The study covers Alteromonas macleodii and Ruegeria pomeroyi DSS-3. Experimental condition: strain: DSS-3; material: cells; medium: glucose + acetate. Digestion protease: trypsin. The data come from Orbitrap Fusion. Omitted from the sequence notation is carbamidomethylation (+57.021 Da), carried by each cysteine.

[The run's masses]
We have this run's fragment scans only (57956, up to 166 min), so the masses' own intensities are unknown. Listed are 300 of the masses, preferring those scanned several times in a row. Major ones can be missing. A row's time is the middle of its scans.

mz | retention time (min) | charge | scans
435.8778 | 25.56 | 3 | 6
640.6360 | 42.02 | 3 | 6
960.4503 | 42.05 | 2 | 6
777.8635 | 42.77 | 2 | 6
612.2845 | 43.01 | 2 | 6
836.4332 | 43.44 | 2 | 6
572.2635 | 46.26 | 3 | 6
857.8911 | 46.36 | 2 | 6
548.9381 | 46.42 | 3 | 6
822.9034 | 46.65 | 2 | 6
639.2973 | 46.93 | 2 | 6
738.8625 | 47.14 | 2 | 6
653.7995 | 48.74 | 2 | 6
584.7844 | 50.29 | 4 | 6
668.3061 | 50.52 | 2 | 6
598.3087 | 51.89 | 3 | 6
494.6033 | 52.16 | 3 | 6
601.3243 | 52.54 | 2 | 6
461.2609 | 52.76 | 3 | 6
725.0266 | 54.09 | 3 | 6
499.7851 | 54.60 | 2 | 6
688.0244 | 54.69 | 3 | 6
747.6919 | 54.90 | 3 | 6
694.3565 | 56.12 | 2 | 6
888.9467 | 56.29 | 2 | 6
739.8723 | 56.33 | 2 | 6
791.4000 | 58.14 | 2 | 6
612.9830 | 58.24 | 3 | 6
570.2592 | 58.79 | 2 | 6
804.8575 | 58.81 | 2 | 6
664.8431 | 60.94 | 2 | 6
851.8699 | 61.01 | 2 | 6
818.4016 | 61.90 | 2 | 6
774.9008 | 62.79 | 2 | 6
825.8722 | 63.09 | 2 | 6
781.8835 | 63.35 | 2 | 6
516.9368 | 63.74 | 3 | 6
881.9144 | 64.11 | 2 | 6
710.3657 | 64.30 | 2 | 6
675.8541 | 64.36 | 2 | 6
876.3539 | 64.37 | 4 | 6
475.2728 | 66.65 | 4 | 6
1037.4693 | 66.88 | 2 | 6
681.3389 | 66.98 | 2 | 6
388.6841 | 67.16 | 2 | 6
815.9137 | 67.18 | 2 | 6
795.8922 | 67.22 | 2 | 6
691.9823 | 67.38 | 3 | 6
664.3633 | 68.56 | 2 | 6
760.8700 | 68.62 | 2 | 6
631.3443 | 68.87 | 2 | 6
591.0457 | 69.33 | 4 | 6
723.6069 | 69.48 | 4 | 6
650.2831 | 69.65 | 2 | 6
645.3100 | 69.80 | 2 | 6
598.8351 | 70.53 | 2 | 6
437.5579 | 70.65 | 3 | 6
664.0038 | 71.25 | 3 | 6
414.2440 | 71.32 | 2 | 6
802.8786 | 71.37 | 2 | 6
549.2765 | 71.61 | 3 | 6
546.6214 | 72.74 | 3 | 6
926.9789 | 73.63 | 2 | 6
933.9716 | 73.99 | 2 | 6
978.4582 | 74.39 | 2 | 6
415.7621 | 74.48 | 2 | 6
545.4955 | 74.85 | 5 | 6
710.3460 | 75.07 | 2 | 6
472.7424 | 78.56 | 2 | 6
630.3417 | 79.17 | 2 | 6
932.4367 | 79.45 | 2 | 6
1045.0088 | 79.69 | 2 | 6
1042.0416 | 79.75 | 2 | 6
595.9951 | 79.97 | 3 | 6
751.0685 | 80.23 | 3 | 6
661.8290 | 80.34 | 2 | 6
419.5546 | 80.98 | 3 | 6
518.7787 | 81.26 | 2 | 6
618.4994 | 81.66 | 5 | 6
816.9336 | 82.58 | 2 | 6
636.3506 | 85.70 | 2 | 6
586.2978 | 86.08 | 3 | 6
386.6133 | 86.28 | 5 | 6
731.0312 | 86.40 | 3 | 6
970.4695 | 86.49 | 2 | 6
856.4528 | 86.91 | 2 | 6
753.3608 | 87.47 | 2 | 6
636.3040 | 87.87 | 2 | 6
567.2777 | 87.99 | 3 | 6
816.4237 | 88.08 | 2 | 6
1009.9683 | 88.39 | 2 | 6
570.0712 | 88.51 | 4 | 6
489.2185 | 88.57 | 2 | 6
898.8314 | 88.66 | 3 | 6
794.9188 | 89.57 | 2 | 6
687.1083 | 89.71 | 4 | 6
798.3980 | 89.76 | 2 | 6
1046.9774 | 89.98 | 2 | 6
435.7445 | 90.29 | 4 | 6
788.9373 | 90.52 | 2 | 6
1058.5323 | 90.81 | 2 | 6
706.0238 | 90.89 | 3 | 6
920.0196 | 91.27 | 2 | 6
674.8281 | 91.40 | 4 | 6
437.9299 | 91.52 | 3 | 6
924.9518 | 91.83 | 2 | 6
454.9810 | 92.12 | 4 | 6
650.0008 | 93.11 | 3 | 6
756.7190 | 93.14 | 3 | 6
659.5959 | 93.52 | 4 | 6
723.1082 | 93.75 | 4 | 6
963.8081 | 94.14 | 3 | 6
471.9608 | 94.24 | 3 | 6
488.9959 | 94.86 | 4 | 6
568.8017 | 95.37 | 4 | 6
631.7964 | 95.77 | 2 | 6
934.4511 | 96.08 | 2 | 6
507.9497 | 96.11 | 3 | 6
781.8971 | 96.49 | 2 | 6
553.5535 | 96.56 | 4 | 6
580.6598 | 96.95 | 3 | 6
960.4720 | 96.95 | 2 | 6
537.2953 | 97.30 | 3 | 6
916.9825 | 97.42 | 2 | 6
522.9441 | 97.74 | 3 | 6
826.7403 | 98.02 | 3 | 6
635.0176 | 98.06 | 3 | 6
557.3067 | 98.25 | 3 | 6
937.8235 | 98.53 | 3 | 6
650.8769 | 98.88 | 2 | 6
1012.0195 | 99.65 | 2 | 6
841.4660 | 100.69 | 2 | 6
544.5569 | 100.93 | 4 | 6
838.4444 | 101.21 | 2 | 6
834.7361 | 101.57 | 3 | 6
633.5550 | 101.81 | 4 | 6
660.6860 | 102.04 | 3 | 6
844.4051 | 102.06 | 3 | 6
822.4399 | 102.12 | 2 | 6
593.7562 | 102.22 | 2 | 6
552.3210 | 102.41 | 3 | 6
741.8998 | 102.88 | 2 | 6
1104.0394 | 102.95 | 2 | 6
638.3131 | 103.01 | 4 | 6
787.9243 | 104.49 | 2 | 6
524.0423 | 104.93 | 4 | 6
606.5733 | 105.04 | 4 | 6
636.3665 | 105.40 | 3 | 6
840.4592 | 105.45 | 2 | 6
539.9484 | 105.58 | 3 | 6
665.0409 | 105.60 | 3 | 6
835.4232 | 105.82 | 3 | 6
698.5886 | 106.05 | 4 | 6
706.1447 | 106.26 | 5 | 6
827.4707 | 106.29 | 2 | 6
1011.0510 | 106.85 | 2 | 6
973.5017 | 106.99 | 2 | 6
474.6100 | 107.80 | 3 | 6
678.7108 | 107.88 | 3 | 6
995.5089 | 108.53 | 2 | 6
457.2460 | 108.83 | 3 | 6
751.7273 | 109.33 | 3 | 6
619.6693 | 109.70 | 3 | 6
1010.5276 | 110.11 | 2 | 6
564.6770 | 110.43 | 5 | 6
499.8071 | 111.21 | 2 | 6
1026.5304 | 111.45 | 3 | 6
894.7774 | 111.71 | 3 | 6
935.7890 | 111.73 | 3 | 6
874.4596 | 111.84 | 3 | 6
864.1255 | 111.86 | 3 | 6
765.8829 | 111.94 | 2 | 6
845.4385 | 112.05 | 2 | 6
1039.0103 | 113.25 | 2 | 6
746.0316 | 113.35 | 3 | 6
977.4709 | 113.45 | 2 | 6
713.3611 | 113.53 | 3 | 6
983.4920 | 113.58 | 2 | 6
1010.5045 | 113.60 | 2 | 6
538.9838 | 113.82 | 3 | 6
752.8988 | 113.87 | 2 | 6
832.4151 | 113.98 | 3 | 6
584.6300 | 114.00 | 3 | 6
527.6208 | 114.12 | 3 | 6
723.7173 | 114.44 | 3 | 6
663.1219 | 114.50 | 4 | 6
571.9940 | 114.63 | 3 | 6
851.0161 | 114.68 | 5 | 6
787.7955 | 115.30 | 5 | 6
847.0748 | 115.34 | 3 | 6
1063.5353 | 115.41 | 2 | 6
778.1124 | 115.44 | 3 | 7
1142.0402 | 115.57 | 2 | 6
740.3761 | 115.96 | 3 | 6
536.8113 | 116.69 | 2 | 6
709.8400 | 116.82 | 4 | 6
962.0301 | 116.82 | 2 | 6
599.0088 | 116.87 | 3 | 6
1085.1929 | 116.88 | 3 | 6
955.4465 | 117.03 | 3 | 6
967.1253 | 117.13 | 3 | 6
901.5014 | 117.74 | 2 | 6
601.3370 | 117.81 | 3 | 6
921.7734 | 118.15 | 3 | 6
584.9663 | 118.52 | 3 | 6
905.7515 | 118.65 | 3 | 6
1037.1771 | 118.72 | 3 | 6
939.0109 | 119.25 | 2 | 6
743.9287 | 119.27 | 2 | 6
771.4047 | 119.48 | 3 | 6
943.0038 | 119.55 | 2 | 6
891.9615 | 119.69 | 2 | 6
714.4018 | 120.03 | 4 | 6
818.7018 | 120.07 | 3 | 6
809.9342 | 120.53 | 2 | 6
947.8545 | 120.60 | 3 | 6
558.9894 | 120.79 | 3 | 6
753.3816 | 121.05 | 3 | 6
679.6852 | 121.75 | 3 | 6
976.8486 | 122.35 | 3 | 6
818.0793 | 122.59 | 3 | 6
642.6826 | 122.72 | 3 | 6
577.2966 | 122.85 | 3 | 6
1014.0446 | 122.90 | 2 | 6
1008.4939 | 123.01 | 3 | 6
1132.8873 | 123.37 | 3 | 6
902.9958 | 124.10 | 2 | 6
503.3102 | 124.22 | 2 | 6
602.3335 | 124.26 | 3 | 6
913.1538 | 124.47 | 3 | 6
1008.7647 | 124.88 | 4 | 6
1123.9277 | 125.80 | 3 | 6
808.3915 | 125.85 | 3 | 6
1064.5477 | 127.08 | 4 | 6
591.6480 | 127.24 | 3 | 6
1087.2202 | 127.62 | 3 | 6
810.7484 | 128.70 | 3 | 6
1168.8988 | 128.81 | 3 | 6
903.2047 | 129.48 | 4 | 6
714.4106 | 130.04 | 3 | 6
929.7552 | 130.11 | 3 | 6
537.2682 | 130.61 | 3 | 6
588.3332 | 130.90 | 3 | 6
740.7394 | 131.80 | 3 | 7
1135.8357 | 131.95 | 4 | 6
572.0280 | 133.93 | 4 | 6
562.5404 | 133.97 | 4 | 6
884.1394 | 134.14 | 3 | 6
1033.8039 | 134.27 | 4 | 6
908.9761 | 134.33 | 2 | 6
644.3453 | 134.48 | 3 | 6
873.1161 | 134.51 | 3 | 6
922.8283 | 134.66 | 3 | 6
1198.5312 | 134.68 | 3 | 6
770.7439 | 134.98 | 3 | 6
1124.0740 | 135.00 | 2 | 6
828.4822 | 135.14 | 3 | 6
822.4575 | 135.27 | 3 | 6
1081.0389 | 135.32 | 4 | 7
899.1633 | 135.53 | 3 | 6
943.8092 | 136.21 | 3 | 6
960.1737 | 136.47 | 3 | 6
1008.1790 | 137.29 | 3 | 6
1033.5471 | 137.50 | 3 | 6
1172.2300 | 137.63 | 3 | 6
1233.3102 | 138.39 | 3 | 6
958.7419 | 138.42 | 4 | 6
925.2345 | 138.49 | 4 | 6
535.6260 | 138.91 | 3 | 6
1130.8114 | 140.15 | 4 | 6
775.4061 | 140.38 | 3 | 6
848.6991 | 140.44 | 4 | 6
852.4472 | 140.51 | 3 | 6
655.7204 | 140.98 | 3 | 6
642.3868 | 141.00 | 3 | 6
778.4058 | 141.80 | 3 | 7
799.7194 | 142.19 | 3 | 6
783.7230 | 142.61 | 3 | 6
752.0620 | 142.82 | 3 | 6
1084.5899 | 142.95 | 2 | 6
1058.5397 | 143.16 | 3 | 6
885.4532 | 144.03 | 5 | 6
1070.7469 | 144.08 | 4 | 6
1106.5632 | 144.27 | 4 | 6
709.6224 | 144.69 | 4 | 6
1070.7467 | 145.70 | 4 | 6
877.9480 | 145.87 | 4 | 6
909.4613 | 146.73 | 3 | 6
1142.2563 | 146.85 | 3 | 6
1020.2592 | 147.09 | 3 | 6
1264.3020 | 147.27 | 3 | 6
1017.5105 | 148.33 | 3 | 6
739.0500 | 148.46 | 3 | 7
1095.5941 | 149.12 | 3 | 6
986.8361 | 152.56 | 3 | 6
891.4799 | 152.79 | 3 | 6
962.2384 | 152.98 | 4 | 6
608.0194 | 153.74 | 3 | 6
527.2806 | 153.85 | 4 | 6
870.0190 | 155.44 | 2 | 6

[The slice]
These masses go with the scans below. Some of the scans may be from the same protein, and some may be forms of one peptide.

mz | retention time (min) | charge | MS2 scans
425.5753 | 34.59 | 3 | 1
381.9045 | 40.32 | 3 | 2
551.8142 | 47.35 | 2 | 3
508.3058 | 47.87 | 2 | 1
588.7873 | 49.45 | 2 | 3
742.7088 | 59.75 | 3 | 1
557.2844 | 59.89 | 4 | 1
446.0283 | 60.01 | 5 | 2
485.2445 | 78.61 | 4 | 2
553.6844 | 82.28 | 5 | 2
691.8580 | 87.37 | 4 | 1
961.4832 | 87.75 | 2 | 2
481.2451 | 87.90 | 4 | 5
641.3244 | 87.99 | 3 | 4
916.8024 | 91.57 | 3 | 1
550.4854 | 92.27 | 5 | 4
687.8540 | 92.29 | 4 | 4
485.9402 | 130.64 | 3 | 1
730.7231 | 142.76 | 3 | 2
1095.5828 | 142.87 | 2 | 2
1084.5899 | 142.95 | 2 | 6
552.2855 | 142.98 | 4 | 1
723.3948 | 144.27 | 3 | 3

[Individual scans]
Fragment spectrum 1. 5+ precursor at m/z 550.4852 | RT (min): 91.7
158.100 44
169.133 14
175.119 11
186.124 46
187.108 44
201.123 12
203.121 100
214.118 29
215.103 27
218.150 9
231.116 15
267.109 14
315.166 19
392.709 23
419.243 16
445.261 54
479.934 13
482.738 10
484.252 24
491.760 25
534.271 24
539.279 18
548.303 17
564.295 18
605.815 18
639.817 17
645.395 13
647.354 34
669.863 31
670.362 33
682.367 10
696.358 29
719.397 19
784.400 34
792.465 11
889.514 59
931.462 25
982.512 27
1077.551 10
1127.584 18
Identified fragments: y2 (218.150), y4 (484.252), y7 (784.400), y8 (931.462), y10 (1127.584), y10++ (564.295), b2 (231.116), y2-NH3 (201.123), a2 (203.121), int. VGG (214.118), int. GGVT (315.166)
Ranked matches:
#1 MVGGVTPGKGGMEHLGLPVFNSVHEAK	0.90
Source protein: Succinate--CoA ligase [ADP-forming] subunit alpha (sucD, Q5LXC5)

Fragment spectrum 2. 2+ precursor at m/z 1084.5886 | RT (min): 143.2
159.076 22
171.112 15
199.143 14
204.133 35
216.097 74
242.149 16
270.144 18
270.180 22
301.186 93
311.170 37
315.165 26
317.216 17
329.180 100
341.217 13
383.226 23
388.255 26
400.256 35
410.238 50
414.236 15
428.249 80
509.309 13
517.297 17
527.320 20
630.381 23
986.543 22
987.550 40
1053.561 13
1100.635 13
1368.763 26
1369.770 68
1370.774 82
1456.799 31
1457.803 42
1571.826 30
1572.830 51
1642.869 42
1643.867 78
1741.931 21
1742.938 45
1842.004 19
Identified fragments: y2 (204.133), y3 (317.216), y4 (388.255), y5 (517.297), y6 (630.381), y10 (986.543), y14 (1368.763), b2 (159.076), b3 (216.097), b4 (329.180), b5 (428.249), b6 (527.320), b4-H2O (311.170), b5-H2O (410.238), b6-H2O (509.309), a4 (301.186), a5 (400.256), int. AGI (242.149), int. PAT (270.144), int. GIV (270.180), int. AGIV (341.217), int. PATL (383.226)
Ranked matches:
#1 SAGIVVADSPATLGEAVLEAIGK	0.99
Source protein: Succinate--CoA ligase [ADP-forming] subunit alpha (sucD, Q5LXC5)

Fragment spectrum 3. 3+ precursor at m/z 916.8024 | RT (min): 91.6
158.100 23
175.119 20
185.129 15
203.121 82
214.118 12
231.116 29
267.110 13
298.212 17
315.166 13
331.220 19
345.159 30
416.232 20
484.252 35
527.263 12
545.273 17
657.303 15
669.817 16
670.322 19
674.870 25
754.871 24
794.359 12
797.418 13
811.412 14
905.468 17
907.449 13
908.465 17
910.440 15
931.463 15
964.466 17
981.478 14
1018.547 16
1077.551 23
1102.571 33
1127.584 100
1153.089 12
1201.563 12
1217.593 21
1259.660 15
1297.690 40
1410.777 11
The same neutral mass as scan 1, at another charge and at about the same time. Recurring here: scan 1's b2, y4, y8 and y10.
Identified fragments: y4 (484.252), y8 (931.463), y10 (1127.584), y12 (1297.690), y13 (1410.777), y21++ (1102.571), y22++ (1153.089), b2 (231.116), b4 (345.159), b6 (545.273), b13 (1201.563), b14++ (669.817), b16++ (754.871), b17++ (811.412), b6-H2O (527.263), a2 (203.121), int. VGG (214.118), int. EH (267.110), int. GGVT (315.166), b14++ isotope (670.322)
Ranked matches:
#1 MVGGVTPGKGGMEHLGLPVFNSVHEAK	0.90
Source protein: Succinate--CoA ligase [ADP-forming] subunit alpha (sucD, Q5LXC5)

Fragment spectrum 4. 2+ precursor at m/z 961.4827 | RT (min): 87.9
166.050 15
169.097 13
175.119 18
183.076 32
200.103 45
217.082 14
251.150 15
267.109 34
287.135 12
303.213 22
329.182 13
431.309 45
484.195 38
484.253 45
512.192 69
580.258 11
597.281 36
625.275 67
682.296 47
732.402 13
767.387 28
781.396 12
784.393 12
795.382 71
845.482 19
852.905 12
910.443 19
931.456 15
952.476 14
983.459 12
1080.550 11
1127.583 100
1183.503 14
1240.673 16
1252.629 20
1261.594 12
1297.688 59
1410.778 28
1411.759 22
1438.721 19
Compared with scan 3, this peptide measures about 826.43 Da lighter. Recurring here: that scan's y4, y8, y10, y12 and y13.
Identified fragments: y4 (484.253), y7 (784.393), y8 (931.456), y10 (1127.583), y11 (1240.673), y12 (1297.688), y13 (1410.778), b5 (512.192), b6 (625.275), b7 (682.296), b8 (795.382), b12 (1252.629), b14 (1438.721), b16++ (852.905), y3-H2O (329.182), a5 (484.195), a6 (597.281), a8 (767.387), precursor-H2O++ (952.476), int. HL (251.150), int. EH (267.109)
Ranked matches:
#1 GGMEHLGLPVFNSVHEAK	0.99
Source protein: Succinate--CoA ligase [ADP-forming] subunit alpha (sucD, Q5LXC5)

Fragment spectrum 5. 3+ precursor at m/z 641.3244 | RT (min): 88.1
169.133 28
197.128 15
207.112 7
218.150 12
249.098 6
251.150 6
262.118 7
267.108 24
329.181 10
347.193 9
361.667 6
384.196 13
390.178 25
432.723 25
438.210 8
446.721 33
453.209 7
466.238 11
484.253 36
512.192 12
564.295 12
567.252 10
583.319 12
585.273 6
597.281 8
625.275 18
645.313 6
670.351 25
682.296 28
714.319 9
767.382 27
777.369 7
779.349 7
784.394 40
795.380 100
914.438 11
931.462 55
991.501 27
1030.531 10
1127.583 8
Same neutral mass as scan 4, in a different charge state and at about the same time. The peaks in common include scan 4's b5, b6, b7, b8, y4, y7, y8 and y10.
Identified fragments: y2 (218.150), y3 (347.193), y4 (484.253), y5 (583.319), y6 (670.351), y7 (784.394), y8 (931.462), y8++ (466.238), y9 (1030.531), y10 (1127.583), y10++ (564.295), b5 (512.192), b6 (625.275), b7 (682.296), b8 (795.380), b9++ (446.721), b10 (991.501), y3-H2O (329.181), y8-NH3 (914.438), b8-H2O (777.369), a6 (597.281), a8 (767.382), int. PV-CO (169.133), int. PV (197.128), int. EH-H2O (249.098), int. HL (251.150), int. FN (262.118), int. EH (267.108), int. NSVH (438.210), int. SVHE (453.209)
Ranked matches:
#1 GGMEHLGLPVFNSVHEAK	0.99
Source protein: Succinate--CoA ligase [ADP-forming] subunit alpha (sucD, Q5LXC5)

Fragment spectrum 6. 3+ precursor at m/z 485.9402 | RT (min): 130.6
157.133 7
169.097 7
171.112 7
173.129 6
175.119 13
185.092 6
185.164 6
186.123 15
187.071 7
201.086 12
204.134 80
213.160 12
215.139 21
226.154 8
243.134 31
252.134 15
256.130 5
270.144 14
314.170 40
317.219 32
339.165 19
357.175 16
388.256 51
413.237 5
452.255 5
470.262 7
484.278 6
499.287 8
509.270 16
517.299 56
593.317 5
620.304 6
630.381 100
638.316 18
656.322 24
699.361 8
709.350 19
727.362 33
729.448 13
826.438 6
Compared with scan 2, this peptide measures about 712.36 Da lighter. The peaks in common include scan 2's y2, y3, y4, y5 and y6.
Identified fragments: y2 (204.134), y3 (317.219), y4 (388.256), y5 (517.299), y6 (630.381), y7 (729.448), b2 (185.092), b3 (256.130), b4 (357.175), b5 (470.262), b7 (656.322), b8 (727.362), b9 (826.438), y2-H2O (186.123), y5-H2O (499.287), b4-H2O (339.165), b5-H2O (452.255), b6-H2O (509.270), b7-H2O (638.316), b8-H2O (709.350), int. PA (169.097), int. LG (171.112), int. VL-CO (185.164), int. GE (187.071), int. EA (201.086), int. VL (213.160), int. TL (215.139), int. LE (243.134), int. PAT-H2O (252.134), int. PAT (270.144), int. LEA (314.170), int. EAVL (413.237)
Ranked matches:
#1 SPATLGEAVLEAIGK	0.99
Source protein: Succinate--CoA ligase [ADP-forming] subunit alpha (sucD, Q5LXC5)

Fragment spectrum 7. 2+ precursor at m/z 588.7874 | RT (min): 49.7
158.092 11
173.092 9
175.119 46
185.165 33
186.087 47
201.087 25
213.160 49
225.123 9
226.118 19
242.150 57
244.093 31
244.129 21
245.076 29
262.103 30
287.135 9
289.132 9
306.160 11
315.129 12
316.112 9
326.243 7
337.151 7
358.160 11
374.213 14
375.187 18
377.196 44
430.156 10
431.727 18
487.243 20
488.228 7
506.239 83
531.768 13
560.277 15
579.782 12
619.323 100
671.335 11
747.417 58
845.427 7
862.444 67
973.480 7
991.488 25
Identified fragments: y1 (175.119), y2 (306.160), y3 (377.196), y4 (506.239), y5 (619.323), y6 (747.417), y6++ (374.213), y7 (862.444), y7++ (431.727), y8 (991.488), y9++ (531.768), y10++ (560.277), b3 (186.087), b4 (315.129), b5 (430.156), b7 (671.335), y2-NH3 (289.132), y4-H2O (488.228), y8-H2O (973.480), y8-H2O++ (487.243), a3 (158.092), a4 (287.135), precursor-H2O++ (579.782), int. AE-CO (173.092), int. AE (201.087), int. DK (244.129), int. ED (245.076), int. AED (316.112)
Ranked matches:
#1 GGAEDKIEAMR	0.99
Source protein: Succinate--CoA ligase [ADP-forming] subunit alpha (sucD, Q5LXC5)

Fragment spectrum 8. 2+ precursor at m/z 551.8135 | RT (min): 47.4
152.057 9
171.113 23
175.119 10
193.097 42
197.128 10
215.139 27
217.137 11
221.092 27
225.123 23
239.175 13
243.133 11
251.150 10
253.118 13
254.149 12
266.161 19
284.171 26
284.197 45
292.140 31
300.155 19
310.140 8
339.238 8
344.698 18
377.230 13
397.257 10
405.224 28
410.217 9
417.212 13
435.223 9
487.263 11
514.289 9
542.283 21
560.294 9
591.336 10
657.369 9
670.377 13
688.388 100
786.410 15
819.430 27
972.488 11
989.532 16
Identified fragments: y2 (284.171), y3 (397.257), y5 (591.336), y6 (688.388), y6++ (344.698), y7 (819.430), y7++ (410.217), y9 (989.532), b2 (171.113), b3 (284.197), y2-H2O (266.161), int. PGH (292.140), int. PGHI (405.224), int. PGHIH (542.283)
Ranked matches:
#1 IGIMPGHIHK	0.99
Source protein: Succinate--CoA ligase [ADP-forming] subunit alpha (sucD, Q5LXC5)

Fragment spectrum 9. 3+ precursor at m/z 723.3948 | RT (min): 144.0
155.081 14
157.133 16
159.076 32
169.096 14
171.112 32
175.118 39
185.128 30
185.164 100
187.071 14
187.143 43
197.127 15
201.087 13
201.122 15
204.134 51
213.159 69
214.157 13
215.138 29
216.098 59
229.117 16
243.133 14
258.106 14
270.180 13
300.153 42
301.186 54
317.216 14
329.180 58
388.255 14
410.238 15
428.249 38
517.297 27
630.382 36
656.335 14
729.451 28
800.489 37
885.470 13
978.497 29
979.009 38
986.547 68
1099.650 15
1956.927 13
The same neutral mass as scan 2, in a different charge state. Recurring here: scan 2's b4, b5, y2, y3, y4, y5, y6 and y10.
Identified fragments: y2 (204.134), y3 (317.216), y4 (388.255), y5 (517.297), y6 (630.382), y7 (729.451), y8 (800.489), y10 (986.547), b2 (159.076), b3 (216.098), b4 (329.180), b5 (428.249), b5-H2O (410.238), a4 (301.186), int. AI-CO (157.133), int. PA (169.096), int. GI (171.112), int. AI (185.128), int. IV-CO (185.164), int. AD (187.071), int. TL-CO (187.143), int. TL-H2O (197.127), int. EA (201.087), int. IV (213.159), int. TL (215.138), int. LE (243.133), int. GEA (258.106), int. GIV (270.180), int. LGE (300.153)
Ranked matches:
#1 SAGIVVADSPATLGEAVLEAIGK	0.99
Source protein: Succinate--CoA ligase [ADP-forming] subunit alpha (sucD, Q5LXC5)

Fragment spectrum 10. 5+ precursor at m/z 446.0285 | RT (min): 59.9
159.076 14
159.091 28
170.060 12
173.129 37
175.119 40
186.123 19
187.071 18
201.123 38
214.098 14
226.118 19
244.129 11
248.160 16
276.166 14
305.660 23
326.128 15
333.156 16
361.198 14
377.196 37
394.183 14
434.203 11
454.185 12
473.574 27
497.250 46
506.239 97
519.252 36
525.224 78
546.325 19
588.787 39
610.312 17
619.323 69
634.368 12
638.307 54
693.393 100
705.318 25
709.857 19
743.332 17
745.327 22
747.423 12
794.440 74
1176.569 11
Against scan 7, the neutral mass is about 1049.55 Da heavier. The peaks in common include that scan's y1, y3, y4, y5 and y6.
Identified fragments: y1 (175.119), y3 (377.196), y4 (506.239), y5 (619.323), y6 (747.423), y11 (1176.569), y11++ (588.787), y14++ (709.857), y14+++ (473.574), y15+++ (497.250), b3 (326.128), b5 (454.185), b6 (525.224), b7 (638.307), a7 (610.312), int. GK (186.123), int. DK (244.129)
Ranked matches:
#1 MGHAGAIVAGGKGGAEDKIEAMR	0.99
Source protein: Succinate--CoA ligase [ADP-forming] subunit alpha (sucD, Q5LXC5)

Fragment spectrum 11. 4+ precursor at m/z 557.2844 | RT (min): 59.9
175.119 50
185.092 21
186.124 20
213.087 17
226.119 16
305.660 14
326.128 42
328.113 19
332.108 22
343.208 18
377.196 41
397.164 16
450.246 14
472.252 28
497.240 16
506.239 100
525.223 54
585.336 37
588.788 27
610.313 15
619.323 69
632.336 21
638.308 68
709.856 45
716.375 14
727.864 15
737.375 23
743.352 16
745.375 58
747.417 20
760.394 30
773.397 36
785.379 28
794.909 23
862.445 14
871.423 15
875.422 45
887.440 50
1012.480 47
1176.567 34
The same neutral mass as scan 10, in a different charge state and at about the same time. Shared peaks include scan 10's y1, y3, y4, y5, y6, y11, y11++ and y14++.
Identified fragments: y1 (175.119), y3 (377.196), y4 (506.239), y5 (619.323), y6 (747.417), y7 (862.445), y11 (1176.567), y11++ (588.788), y14++ (709.856), y15++ (745.375), y16++ (794.909), b3 (326.128), b4 (397.164), b6 (525.223), b7 (638.308), b8 (737.375), a7 (610.313), int. GK (186.124)
Ranked matches:
#1 MGHAGAIVAGGKGGAEDKIEAMR	0.99
Source protein: Succinate--CoA ligase [ADP-forming] subunit alpha (sucD, Q5LXC5)

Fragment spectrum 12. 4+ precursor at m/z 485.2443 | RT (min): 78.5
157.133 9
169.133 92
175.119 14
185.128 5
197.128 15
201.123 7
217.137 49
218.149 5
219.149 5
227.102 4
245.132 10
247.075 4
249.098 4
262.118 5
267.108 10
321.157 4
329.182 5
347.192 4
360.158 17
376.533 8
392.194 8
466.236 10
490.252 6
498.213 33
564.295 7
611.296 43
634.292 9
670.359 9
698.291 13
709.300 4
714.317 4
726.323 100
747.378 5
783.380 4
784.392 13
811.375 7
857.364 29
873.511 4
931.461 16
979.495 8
Against scan 5, this peptide measures about 16.00 Da heavier. Recurring here: that scan's y2, y3, y7, y8, y8++ and y10++. Moved by the same mass: scan 5's b7 to 698.291, b8 to 811.375.
Identified fragments: y2 (218.149), y3 (347.192), y7 (784.392), y8 (931.461), y8++ (466.236), y10++ (564.295), y10+++ (376.533), b7 (698.291), b8 (811.375), y2-NH3 (201.123), y3-H2O (329.182), b7-CH4SO (634.292), b8-CH4SO (747.378), a8 (783.380)
Ranked matches:
#1 GGM[Oxidation]EHLGLPVFNSVHEAK	0.90
Source protein: Succinate--CoA ligase [ADP-forming] subunit alpha (sucD, Q5LXC5)

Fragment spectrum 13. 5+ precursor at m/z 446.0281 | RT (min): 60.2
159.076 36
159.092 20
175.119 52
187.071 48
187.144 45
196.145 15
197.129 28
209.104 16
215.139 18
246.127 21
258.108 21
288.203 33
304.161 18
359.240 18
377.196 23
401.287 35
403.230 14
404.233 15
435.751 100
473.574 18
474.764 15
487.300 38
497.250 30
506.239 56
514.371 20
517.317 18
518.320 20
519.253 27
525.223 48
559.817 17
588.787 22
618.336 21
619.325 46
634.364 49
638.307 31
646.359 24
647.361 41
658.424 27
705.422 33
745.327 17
The same precursor as scan 10 and at about the same time. Shared peaks include that scan's b7, y1, y3, y4, y5, y11++, y14+++ and y15+++.
Identified fragments: y1 (175.119), y3 (377.196), y4 (506.239), y5 (619.325), y11++ (588.787), y14+++ (473.574), y15+++ (497.250), b6 (525.223), b7 (638.307), int. GAE (258.108)
Ranked matches:
#1 MGHAGAIVAGGKGGAEDKIEAMR	0.90
Source protein: Succinate--CoA ligase [ADP-forming] subunit alpha (sucD, Q5LXC5)

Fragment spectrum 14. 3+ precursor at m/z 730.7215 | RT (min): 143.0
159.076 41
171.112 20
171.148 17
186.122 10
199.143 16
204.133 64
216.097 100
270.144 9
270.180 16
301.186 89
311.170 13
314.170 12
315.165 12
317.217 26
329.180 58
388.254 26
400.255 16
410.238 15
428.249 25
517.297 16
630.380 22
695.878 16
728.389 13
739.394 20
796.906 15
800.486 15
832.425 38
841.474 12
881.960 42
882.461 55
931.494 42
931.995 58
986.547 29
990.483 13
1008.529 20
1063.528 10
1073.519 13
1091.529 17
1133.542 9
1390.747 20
Identified fragments: -
Ranked matches: unassigned

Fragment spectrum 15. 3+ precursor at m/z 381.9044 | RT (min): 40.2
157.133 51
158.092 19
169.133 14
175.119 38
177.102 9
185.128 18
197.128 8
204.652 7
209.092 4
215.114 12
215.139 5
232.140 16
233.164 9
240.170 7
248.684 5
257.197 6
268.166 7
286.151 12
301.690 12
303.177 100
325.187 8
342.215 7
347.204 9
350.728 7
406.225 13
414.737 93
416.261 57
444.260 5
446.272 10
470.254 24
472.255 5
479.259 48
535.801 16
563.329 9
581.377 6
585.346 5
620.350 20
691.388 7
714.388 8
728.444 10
Identified fragments: y1 (175.119), y2 (232.140), y3 (303.177), y4 (416.261), y5 (563.329), y6 (620.350), y7 (691.388), y9++ (444.260), b2 (257.197), b6 (581.377), b7 (728.444), y1-NH3 (158.092), y2-NH3 (215.114), y3-NH3 (286.151), b2-NH3 (240.170), int. IA-CO (157.133), int. PV-CO (169.133), int. IA (185.128), int. PV (197.128), int. PVA (268.166), int. PVAG (325.187), int. PVAGF (472.255)
Ranked matches:
#1 KKPVAGFIAGR	0.99
Source protein: Succinate--CoA ligase [ADP-forming] subunit alpha (sucD, Q5LXC5)

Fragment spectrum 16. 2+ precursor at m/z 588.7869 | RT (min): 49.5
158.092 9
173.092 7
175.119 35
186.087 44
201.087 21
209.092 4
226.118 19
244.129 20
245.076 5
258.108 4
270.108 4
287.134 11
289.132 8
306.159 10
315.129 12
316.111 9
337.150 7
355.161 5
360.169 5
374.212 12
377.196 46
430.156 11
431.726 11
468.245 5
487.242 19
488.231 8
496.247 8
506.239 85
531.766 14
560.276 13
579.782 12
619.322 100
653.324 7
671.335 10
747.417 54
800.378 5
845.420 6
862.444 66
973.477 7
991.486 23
The same precursor as scan 7 and at about the same time. Recurring here: scan 7's y5, y6, y6++, y7, y7++, y8, y9++ and y10++.
Identified fragments: y1 (175.119), y2 (306.159), y3 (377.196), y4 (506.239), y5 (619.322), y6 (747.417), y6++ (374.212), y7 (862.444), y7++ (431.726), y8 (991.486), y8++ (496.247), y9++ (531.766), y10++ (560.276), b3 (186.087), b4 (315.129), b5 (430.156), b7 (671.335), b8 (800.378), y2-NH3 (289.132), y3-NH3 (360.169), y4-H2O (488.231), y7-NH3 (845.420), y8-H2O (973.477), y8-H2O++ (487.242), b7-H2O (653.324), a3 (158.092), a4 (287.134), precursor-H2O++ (579.782), int. AE-CO (173.092), int. AE (201.087), int. DK (244.129), int. ED (245.076), int. GAE (258.108), int. AED (316.111)
Ranked matches:
#1 GGAEDKIEAMR	0.99
Source protein: Succinate--CoA ligase [ADP-forming] subunit alpha (sucD, Q5LXC5)

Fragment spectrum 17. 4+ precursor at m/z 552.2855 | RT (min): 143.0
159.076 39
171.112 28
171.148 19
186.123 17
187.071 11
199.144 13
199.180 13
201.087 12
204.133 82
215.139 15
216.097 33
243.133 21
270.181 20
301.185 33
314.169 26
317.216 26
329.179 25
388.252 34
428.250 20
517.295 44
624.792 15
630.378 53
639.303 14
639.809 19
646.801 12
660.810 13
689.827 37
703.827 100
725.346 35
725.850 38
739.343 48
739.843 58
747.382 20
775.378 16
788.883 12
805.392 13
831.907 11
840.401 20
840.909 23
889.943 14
Identified fragments: y2 (204.133), y3 (317.216), y4 (388.252), y5 (517.295), y6 (630.378), y17++ (840.401), y18++ (889.943), b2 (159.076), b3 (216.097), b4 (329.179), b5 (428.250), y2-H2O (186.123), a4 (301.185), int. GIV (270.181), int. LEA (314.169), y17++ isotope (840.909)
Ranked matches:
#1 SAGIVVADSPATLGEAVLEAIGK with a calcium ion in place of two protons (+37.947 Da) (unlocalised)	0.40
Source protein: Succinate--CoA ligase [ADP-forming] subunit alpha (sucD, Q5LXC5), if the peptide is right

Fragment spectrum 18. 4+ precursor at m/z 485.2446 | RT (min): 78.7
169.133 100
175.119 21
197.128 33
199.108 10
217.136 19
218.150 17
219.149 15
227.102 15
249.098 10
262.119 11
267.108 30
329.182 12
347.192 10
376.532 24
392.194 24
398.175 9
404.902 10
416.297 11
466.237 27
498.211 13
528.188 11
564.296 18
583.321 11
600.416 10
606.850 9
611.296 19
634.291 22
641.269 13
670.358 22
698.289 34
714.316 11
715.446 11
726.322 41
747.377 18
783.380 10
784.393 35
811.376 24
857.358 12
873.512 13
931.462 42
The same precursor as scan 12 and at about the same time. Recurring here: that scan's b8, y2, y3, y7, y8, y8++, y10++ and y10+++.
Identified fragments: y2 (218.150), y3 (347.192), y5 (583.321), y7 (784.393), y8 (931.462), y8++ (466.237), y10++ (564.296), y10+++ (376.532), b5 (528.188), b6 (641.269), b7 (698.289), b8 (811.376), y3-H2O (329.182), b7-CH4SO (634.291), b8-CH4SO (747.377), a8 (783.380)
Ranked matches:
#1 GGM[Oxidation]EHLGLPVFNSVHEAK	0.99
Source protein: Succinate--CoA ligase [ADP-forming] subunit alpha (sucD, Q5LXC5)

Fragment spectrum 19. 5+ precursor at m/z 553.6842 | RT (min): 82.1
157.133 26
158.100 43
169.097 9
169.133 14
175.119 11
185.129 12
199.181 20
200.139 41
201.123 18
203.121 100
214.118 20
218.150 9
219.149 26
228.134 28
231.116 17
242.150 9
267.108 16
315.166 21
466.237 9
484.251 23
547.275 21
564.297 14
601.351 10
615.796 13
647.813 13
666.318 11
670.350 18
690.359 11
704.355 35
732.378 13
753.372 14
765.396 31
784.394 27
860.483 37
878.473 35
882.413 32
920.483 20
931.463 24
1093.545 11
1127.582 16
Against scan 1, the neutral mass is about 16.00 Da heavier. Recurring here: that scan's b2, y2, y4, y7, y8, y10 and y10++.
Identified fragments: y2 (218.150), y4 (484.251), y6 (670.350), y7 (784.394), y8 (931.463), y8++ (466.237), y10 (1127.582), y10++ (564.297), b2 (231.116), y2-H2O (200.139), y2-NH3 (201.123), a2 (203.121), int. VGG (214.118), int. GGVT (315.166)
Ranked matches:
#1 MVGGVTPGKGGM[Oxidation]EHLGLPVFNSVHEAK	0.85
Source protein: Succinate--CoA ligase [ADP-forming] subunit alpha (sucD, Q5LXC5)

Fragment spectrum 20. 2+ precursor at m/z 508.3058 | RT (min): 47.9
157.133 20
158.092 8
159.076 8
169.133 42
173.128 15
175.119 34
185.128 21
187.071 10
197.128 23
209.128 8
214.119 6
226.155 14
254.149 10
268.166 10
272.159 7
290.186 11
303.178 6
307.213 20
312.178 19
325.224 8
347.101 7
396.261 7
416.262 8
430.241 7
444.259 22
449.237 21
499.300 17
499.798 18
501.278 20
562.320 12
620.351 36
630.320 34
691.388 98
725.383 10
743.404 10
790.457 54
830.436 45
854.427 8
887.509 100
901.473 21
Against scan 15, this peptide measures about 128.09 Da lighter. Shared peaks include scan 15's y1, y3, y4, y6, y7 and y9++.
Identified fragments: y1 (175.119), y3 (303.178), y4 (416.262), y6 (620.351), y7 (691.388), y8 (790.457), y9 (887.509), y9++ (444.259), b2 (226.155), b3 (325.224), b4 (396.261), y1-NH3 (158.092), b2-NH3 (209.128), b3-H2O (307.213), precursor-H2O++ (499.300), precursor-NH3++ (499.798), int. PV-CO (169.133), int. PV (197.128), int. PVA (268.166)
Ranked matches:
#1 KPVAGFIAGR	0.99
Source protein: Succinate--CoA ligase [ADP-forming] subunit alpha (sucD, Q5LXC5)
Probably mixed in: IASIEATGPR, 2+, precursor 507.78. Ions: b2 (185.128), b3 (272.159), y4 (430.241), y5 (501.278), y6 (630.320), y7 (743.404), y8 (830.436), y9 (901.473)

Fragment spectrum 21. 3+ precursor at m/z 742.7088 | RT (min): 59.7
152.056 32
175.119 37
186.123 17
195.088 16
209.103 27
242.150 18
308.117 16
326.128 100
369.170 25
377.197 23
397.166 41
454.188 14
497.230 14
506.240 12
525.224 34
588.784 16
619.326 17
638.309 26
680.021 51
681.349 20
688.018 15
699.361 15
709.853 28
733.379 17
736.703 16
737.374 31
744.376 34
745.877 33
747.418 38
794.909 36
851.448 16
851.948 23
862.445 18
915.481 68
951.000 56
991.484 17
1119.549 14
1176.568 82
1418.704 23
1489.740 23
The same neutral mass as scan 13, at another charge and at about the same time. The peaks in common include scan 13's b6, b7, y1, y3, y4, y5 and y11++.
Identified fragments: y1 (175.119), y3 (377.197), y4 (506.240), y5 (619.326), y6 (747.418), y7 (862.445), y8 (991.484), y10 (1119.549), y11 (1176.568), y11++ (588.784), y13++ (681.349), y14 (1418.704), y14++ (709.853), y15 (1489.740), y16++ (794.909), y17++ (851.448), y19++ (915.481), y20++ (951.000), y21+++ (680.021), b3 (326.128), b4 (397.166), b5 (454.188), b6 (525.224), b7 (638.309), b8 (737.374), b3-H2O (308.117), b19-H2O++ (851.948), a4 (369.170), a6 (497.230), precursor-H2O+++ (736.703), int. GK (186.123), int. GH (195.088), int. HA (209.103), int. GAI (242.150)
Ranked matches:
#1 MGHAGAIVAGGKGGAEDKIEAMR	0.99
Source protein: Succinate--CoA ligase [ADP-forming] subunit alpha (sucD, Q5LXC5)

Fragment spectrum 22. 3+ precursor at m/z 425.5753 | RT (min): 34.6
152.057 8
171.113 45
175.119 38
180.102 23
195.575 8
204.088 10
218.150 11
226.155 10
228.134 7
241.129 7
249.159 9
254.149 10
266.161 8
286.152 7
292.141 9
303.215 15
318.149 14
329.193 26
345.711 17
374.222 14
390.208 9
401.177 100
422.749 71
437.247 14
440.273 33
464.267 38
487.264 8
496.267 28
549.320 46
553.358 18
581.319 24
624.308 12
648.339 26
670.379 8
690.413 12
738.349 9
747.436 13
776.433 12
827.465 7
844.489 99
Identified fragments: y1 (175.119), y2 (303.215), y3 (440.273), y4 (553.358), y5 (690.413), y5++ (345.711), y6 (747.436), y6++ (374.222), y7 (844.489), y7++ (422.749), y8++ (496.267), y10++ (581.319), b2 (171.113), y7-NH3 (827.465), y8-CH4SO++ (464.267), y10-CH4SO++ (549.320), int. HK (266.161), int. PGH (292.141), int. GIM[Oxidation] (318.149), int. PGHIHK (670.379)
Ranked matches:
#1 IGIM[Oxidation]PGHIHKR	0.99
Source protein: Succinate--CoA ligase [ADP-forming] subunit alpha (sucD, Q5LXC5)

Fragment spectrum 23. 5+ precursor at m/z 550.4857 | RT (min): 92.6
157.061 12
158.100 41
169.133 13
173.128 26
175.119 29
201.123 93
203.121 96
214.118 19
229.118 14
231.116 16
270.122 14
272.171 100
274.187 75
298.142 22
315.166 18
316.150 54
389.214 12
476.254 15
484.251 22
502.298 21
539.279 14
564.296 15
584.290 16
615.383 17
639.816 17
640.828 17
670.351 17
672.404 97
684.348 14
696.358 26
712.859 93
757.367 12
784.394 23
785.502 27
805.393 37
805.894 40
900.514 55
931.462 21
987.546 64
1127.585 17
The same precursor as scan 1. Recurring here: that scan's b2, y4, y7, y8, y10 and y10++.
Identified fragments: y4 (484.251), y6 (670.351), y7 (784.394), y8 (931.462), y10 (1127.585), y10++ (564.296), b2 (231.116), y2-NH3 (201.123), y12-NH3++ (640.828), a2 (203.121), int. VGG (214.118), int. GGVT (315.166)
Ranked matches:
#1 MVGGVTPGKGGMEHLGLPVFNSVHEAK	0.60
Source protein: Succinate--CoA ligase [ADP-forming] subunit alpha (sucD, Q5LXC5), if the peptide is right

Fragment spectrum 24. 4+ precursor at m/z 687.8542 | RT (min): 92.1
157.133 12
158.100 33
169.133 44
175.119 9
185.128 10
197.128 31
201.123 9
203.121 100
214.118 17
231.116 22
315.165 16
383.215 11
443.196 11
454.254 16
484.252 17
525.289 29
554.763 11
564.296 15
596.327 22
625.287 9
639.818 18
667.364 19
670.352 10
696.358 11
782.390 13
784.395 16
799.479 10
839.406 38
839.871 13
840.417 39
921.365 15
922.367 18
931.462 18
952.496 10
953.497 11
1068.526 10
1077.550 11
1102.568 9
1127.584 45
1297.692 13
The same neutral mass as scan 1, in a different charge state and at about the same time. Recurring here: scan 1's b2, y4, y7, y8, y10 and y10++.
Identified fragments: y4 (484.252), y6 (670.352), y7 (784.395), y8 (931.462), y10 (1127.584), y10++ (564.296), y12 (1297.692), y21++ (1102.568), b2 (231.116), y2-NH3 (201.123), a2 (203.121), int. VGG (214.118), int. GGVT (315.165)
Ranked matches:
#1 MVGGVTPGKGGMEHLGLPVFNSVHEAK	0.90
Source protein: Succinate--CoA ligase [ADP-forming] subunit alpha (sucD, Q5LXC5)
Probably mixed in: IAPVMDSEFDLGDAAAAHAR, 3+, precursor 686.33. Ions: y1 (175.119), b2 (185.128), y3 (383.215), y4 (454.254), y5 (525.289), y6 (596.327), y7 (667.364), y8 (782.390), y9 (839.406), y10 (952.496)

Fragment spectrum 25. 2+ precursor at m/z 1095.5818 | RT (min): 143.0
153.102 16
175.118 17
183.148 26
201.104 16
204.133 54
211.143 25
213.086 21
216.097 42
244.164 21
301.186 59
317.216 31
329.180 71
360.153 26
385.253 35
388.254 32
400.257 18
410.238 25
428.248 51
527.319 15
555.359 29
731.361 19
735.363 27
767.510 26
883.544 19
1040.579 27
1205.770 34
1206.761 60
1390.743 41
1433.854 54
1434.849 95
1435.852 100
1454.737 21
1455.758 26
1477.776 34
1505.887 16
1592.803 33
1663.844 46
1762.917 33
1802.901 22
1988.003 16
Identified fragments: y2 (204.133), y3 (317.216), y4 (388.254), y14 (1390.743), y15 (1477.776), y16 (1592.803), y17 (1663.844), y18 (1762.917), b3 (216.097), b4 (329.180), b5 (428.248), b6 (527.319), b19 (1802.901), b5-H2O (410.238), a4 (301.186)
Ranked matches:
#1 SAGIVVADSPATLGEAVLEAIGK and a sodium ion in place of a proton (+21.982 Da), position not fixed by the fragments	0.40
Source protein: Succinate--CoA ligase [ADP-forming] subunit alpha (sucD, Q5LXC5), if the peptide is right

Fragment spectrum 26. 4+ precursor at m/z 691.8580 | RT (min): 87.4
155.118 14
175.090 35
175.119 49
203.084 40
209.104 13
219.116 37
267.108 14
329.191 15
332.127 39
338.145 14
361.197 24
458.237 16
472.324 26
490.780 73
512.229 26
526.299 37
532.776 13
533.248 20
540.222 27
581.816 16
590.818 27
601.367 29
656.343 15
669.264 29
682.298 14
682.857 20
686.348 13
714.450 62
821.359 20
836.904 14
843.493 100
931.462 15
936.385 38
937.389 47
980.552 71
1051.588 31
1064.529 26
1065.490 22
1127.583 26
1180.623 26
Identified fragments: y8 (931.462), y10 (1127.583)
Ranked matches:
#1 MVGGVTPGKGGM[Oxidation]EHLGLPVFNSVHEAK	0.35
#2 M[Oxidation]VGGVTPGKGGMEHLGLPVFNSVHEAK	0.25
Source protein: Succinate--CoA ligase [ADP-forming] subunit alpha (sucD, Q5LXC5), if the peptide is right

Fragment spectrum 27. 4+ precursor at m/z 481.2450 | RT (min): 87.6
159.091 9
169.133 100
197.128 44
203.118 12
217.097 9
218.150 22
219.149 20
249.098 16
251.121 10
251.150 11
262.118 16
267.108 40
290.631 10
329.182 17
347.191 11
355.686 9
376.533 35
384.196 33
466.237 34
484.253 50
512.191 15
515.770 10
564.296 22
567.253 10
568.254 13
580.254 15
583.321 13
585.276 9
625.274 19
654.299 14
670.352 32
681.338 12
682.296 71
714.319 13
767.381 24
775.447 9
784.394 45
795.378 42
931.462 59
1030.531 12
Same neutral mass as scan 4, in a different charge state and at about the same time. The peaks in common include that scan's b5, b6, b7, b8, y4, y7 and y8.
Identified fragments: y2 (218.150), y3 (347.191), y4 (484.253), y5 (583.321), y6 (670.352), y7 (784.394), y8 (931.462), y8++ (466.237), y9 (1030.531), y9++ (515.770), y10++ (564.296), y10+++ (376.533), b5 (512.191), b6 (625.274), b7 (682.296), b8 (795.378), y3-H2O (329.182), a7 (654.299), int. PV-CO (169.133), int. PV (197.128), int. EH-H2O (249.098), int. HL (251.150), int. FN (262.118), int. EH (267.108)
Ranked matches:
#1 GGMEHLGLPVFNSVHEAK	0.99
Source protein: Succinate--CoA ligase [ADP-forming] subunit alpha (sucD, Q5LXC5)

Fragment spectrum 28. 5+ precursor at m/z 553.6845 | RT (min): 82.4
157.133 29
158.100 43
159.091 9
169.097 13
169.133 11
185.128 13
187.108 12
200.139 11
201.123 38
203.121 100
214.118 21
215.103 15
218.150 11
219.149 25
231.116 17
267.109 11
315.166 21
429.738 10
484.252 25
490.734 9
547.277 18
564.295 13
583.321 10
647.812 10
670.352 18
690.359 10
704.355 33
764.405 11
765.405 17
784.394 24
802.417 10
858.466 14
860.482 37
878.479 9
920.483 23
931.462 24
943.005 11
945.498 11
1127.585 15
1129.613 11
The same precursor as scan 19 and at about the same time. The peaks in common include that scan's b2, y2, y4, y6, y7, y8, y10 and y10++.
Identified fragments: y2 (218.150), y4 (484.252), y5 (583.321), y6 (670.352), y7 (784.394), y8 (931.462), y10 (1127.585), y10++ (564.295), b2 (231.116), y2-H2O (200.139), y2-NH3 (201.123), a2 (203.121), int. SV-H2O (169.097), int. SV (187.108), int. VGG (214.118), int. EH (267.109), int. GGVT (315.166)
Ranked matches:
#1 MVGGVTPGKGGM[Oxidation]EHLGLPVFNSVHEAK	0.85
Source protein: Succinate--CoA ligase [ADP-forming] subunit alpha (sucD, Q5LXC5)

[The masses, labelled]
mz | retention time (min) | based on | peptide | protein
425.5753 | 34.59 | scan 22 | IGIM[Oxidation]PGHIHKR | sucD
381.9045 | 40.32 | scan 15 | KKPVAGFIAGR | sucD
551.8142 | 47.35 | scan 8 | IGIMPGHIHK | sucD
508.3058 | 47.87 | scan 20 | KPVAGFIAGR | sucD
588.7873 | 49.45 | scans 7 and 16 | GGAEDKIEAMR | sucD
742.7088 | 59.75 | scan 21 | MGHAGAIVAGGKGGAEDKIEAMR | sucD
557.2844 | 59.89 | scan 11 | MGHAGAIVAGGKGGAEDKIEAMR | sucD
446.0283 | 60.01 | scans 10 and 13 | MGHAGAIVAGGKGGAEDKIEAMR | sucD
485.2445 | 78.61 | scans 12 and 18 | GGM[Oxidation]EHLGLPVFNSVHEAK | sucD
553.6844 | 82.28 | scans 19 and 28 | MVGGVTPGKGGM[Oxidation]EHLGLPVFNSVHEAK | sucD
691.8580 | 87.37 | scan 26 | MVGGVTPGKGGM[Oxidation]EHLGLPVFNSVHEAK (only a guess) | sucD, if the peptide is right
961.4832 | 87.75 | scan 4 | GGMEHLGLPVFNSVHEAK | sucD
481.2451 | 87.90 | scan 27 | GGMEHLGLPVFNSVHEAK | sucD
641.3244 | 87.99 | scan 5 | GGMEHLGLPVFNSVHEAK | sucD
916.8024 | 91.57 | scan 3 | MVGGVTPGKGGMEHLGLPVFNSVHEAK | sucD
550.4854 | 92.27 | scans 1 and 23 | MVGGVTPGKGGMEHLGLPVFNSVHEAK | sucD
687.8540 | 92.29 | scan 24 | MVGGVTPGKGGMEHLGLPVFNSVHEAK | sucD
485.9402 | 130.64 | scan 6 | SPATLGEAVLEAIGK | sucD
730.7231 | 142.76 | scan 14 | not assigned | -
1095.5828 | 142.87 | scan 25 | SAGIVVADSPATLGEAVLEAIGK, carrying a sodium ion in place of a proton (+21.982 Da) at an undetermined site (only a guess) | sucD, if the peptide is right
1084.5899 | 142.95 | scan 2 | SAGIVVADSPATLGEAVLEAIGK | sucD
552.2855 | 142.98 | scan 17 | SAGIVVADSPATLGEAVLEAIGK plus a calcium ion in place of two protons (+37.947 Da), site not determined (only a guess) | sucD, if the peptide is right
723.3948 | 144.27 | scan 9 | SAGIVVADSPATLGEAVLEAIGK | sucD

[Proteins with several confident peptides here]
- Scans 1, 2, 3, 4, 5, 6, 7, 8, 9, 10, 11, 12, 13, 15, 16, 18, 19, 20, 21, 22, 24, 27 and 28: 10 peptides of Succinate--CoA ligase [ADP-forming] subunit alpha (sucD, Q5LXC5). These scans cover residues 35-61, 135-145, 231-241 and 249-294 of its 294 residues. Scans 17, 23, 25 and 26 may belong here too.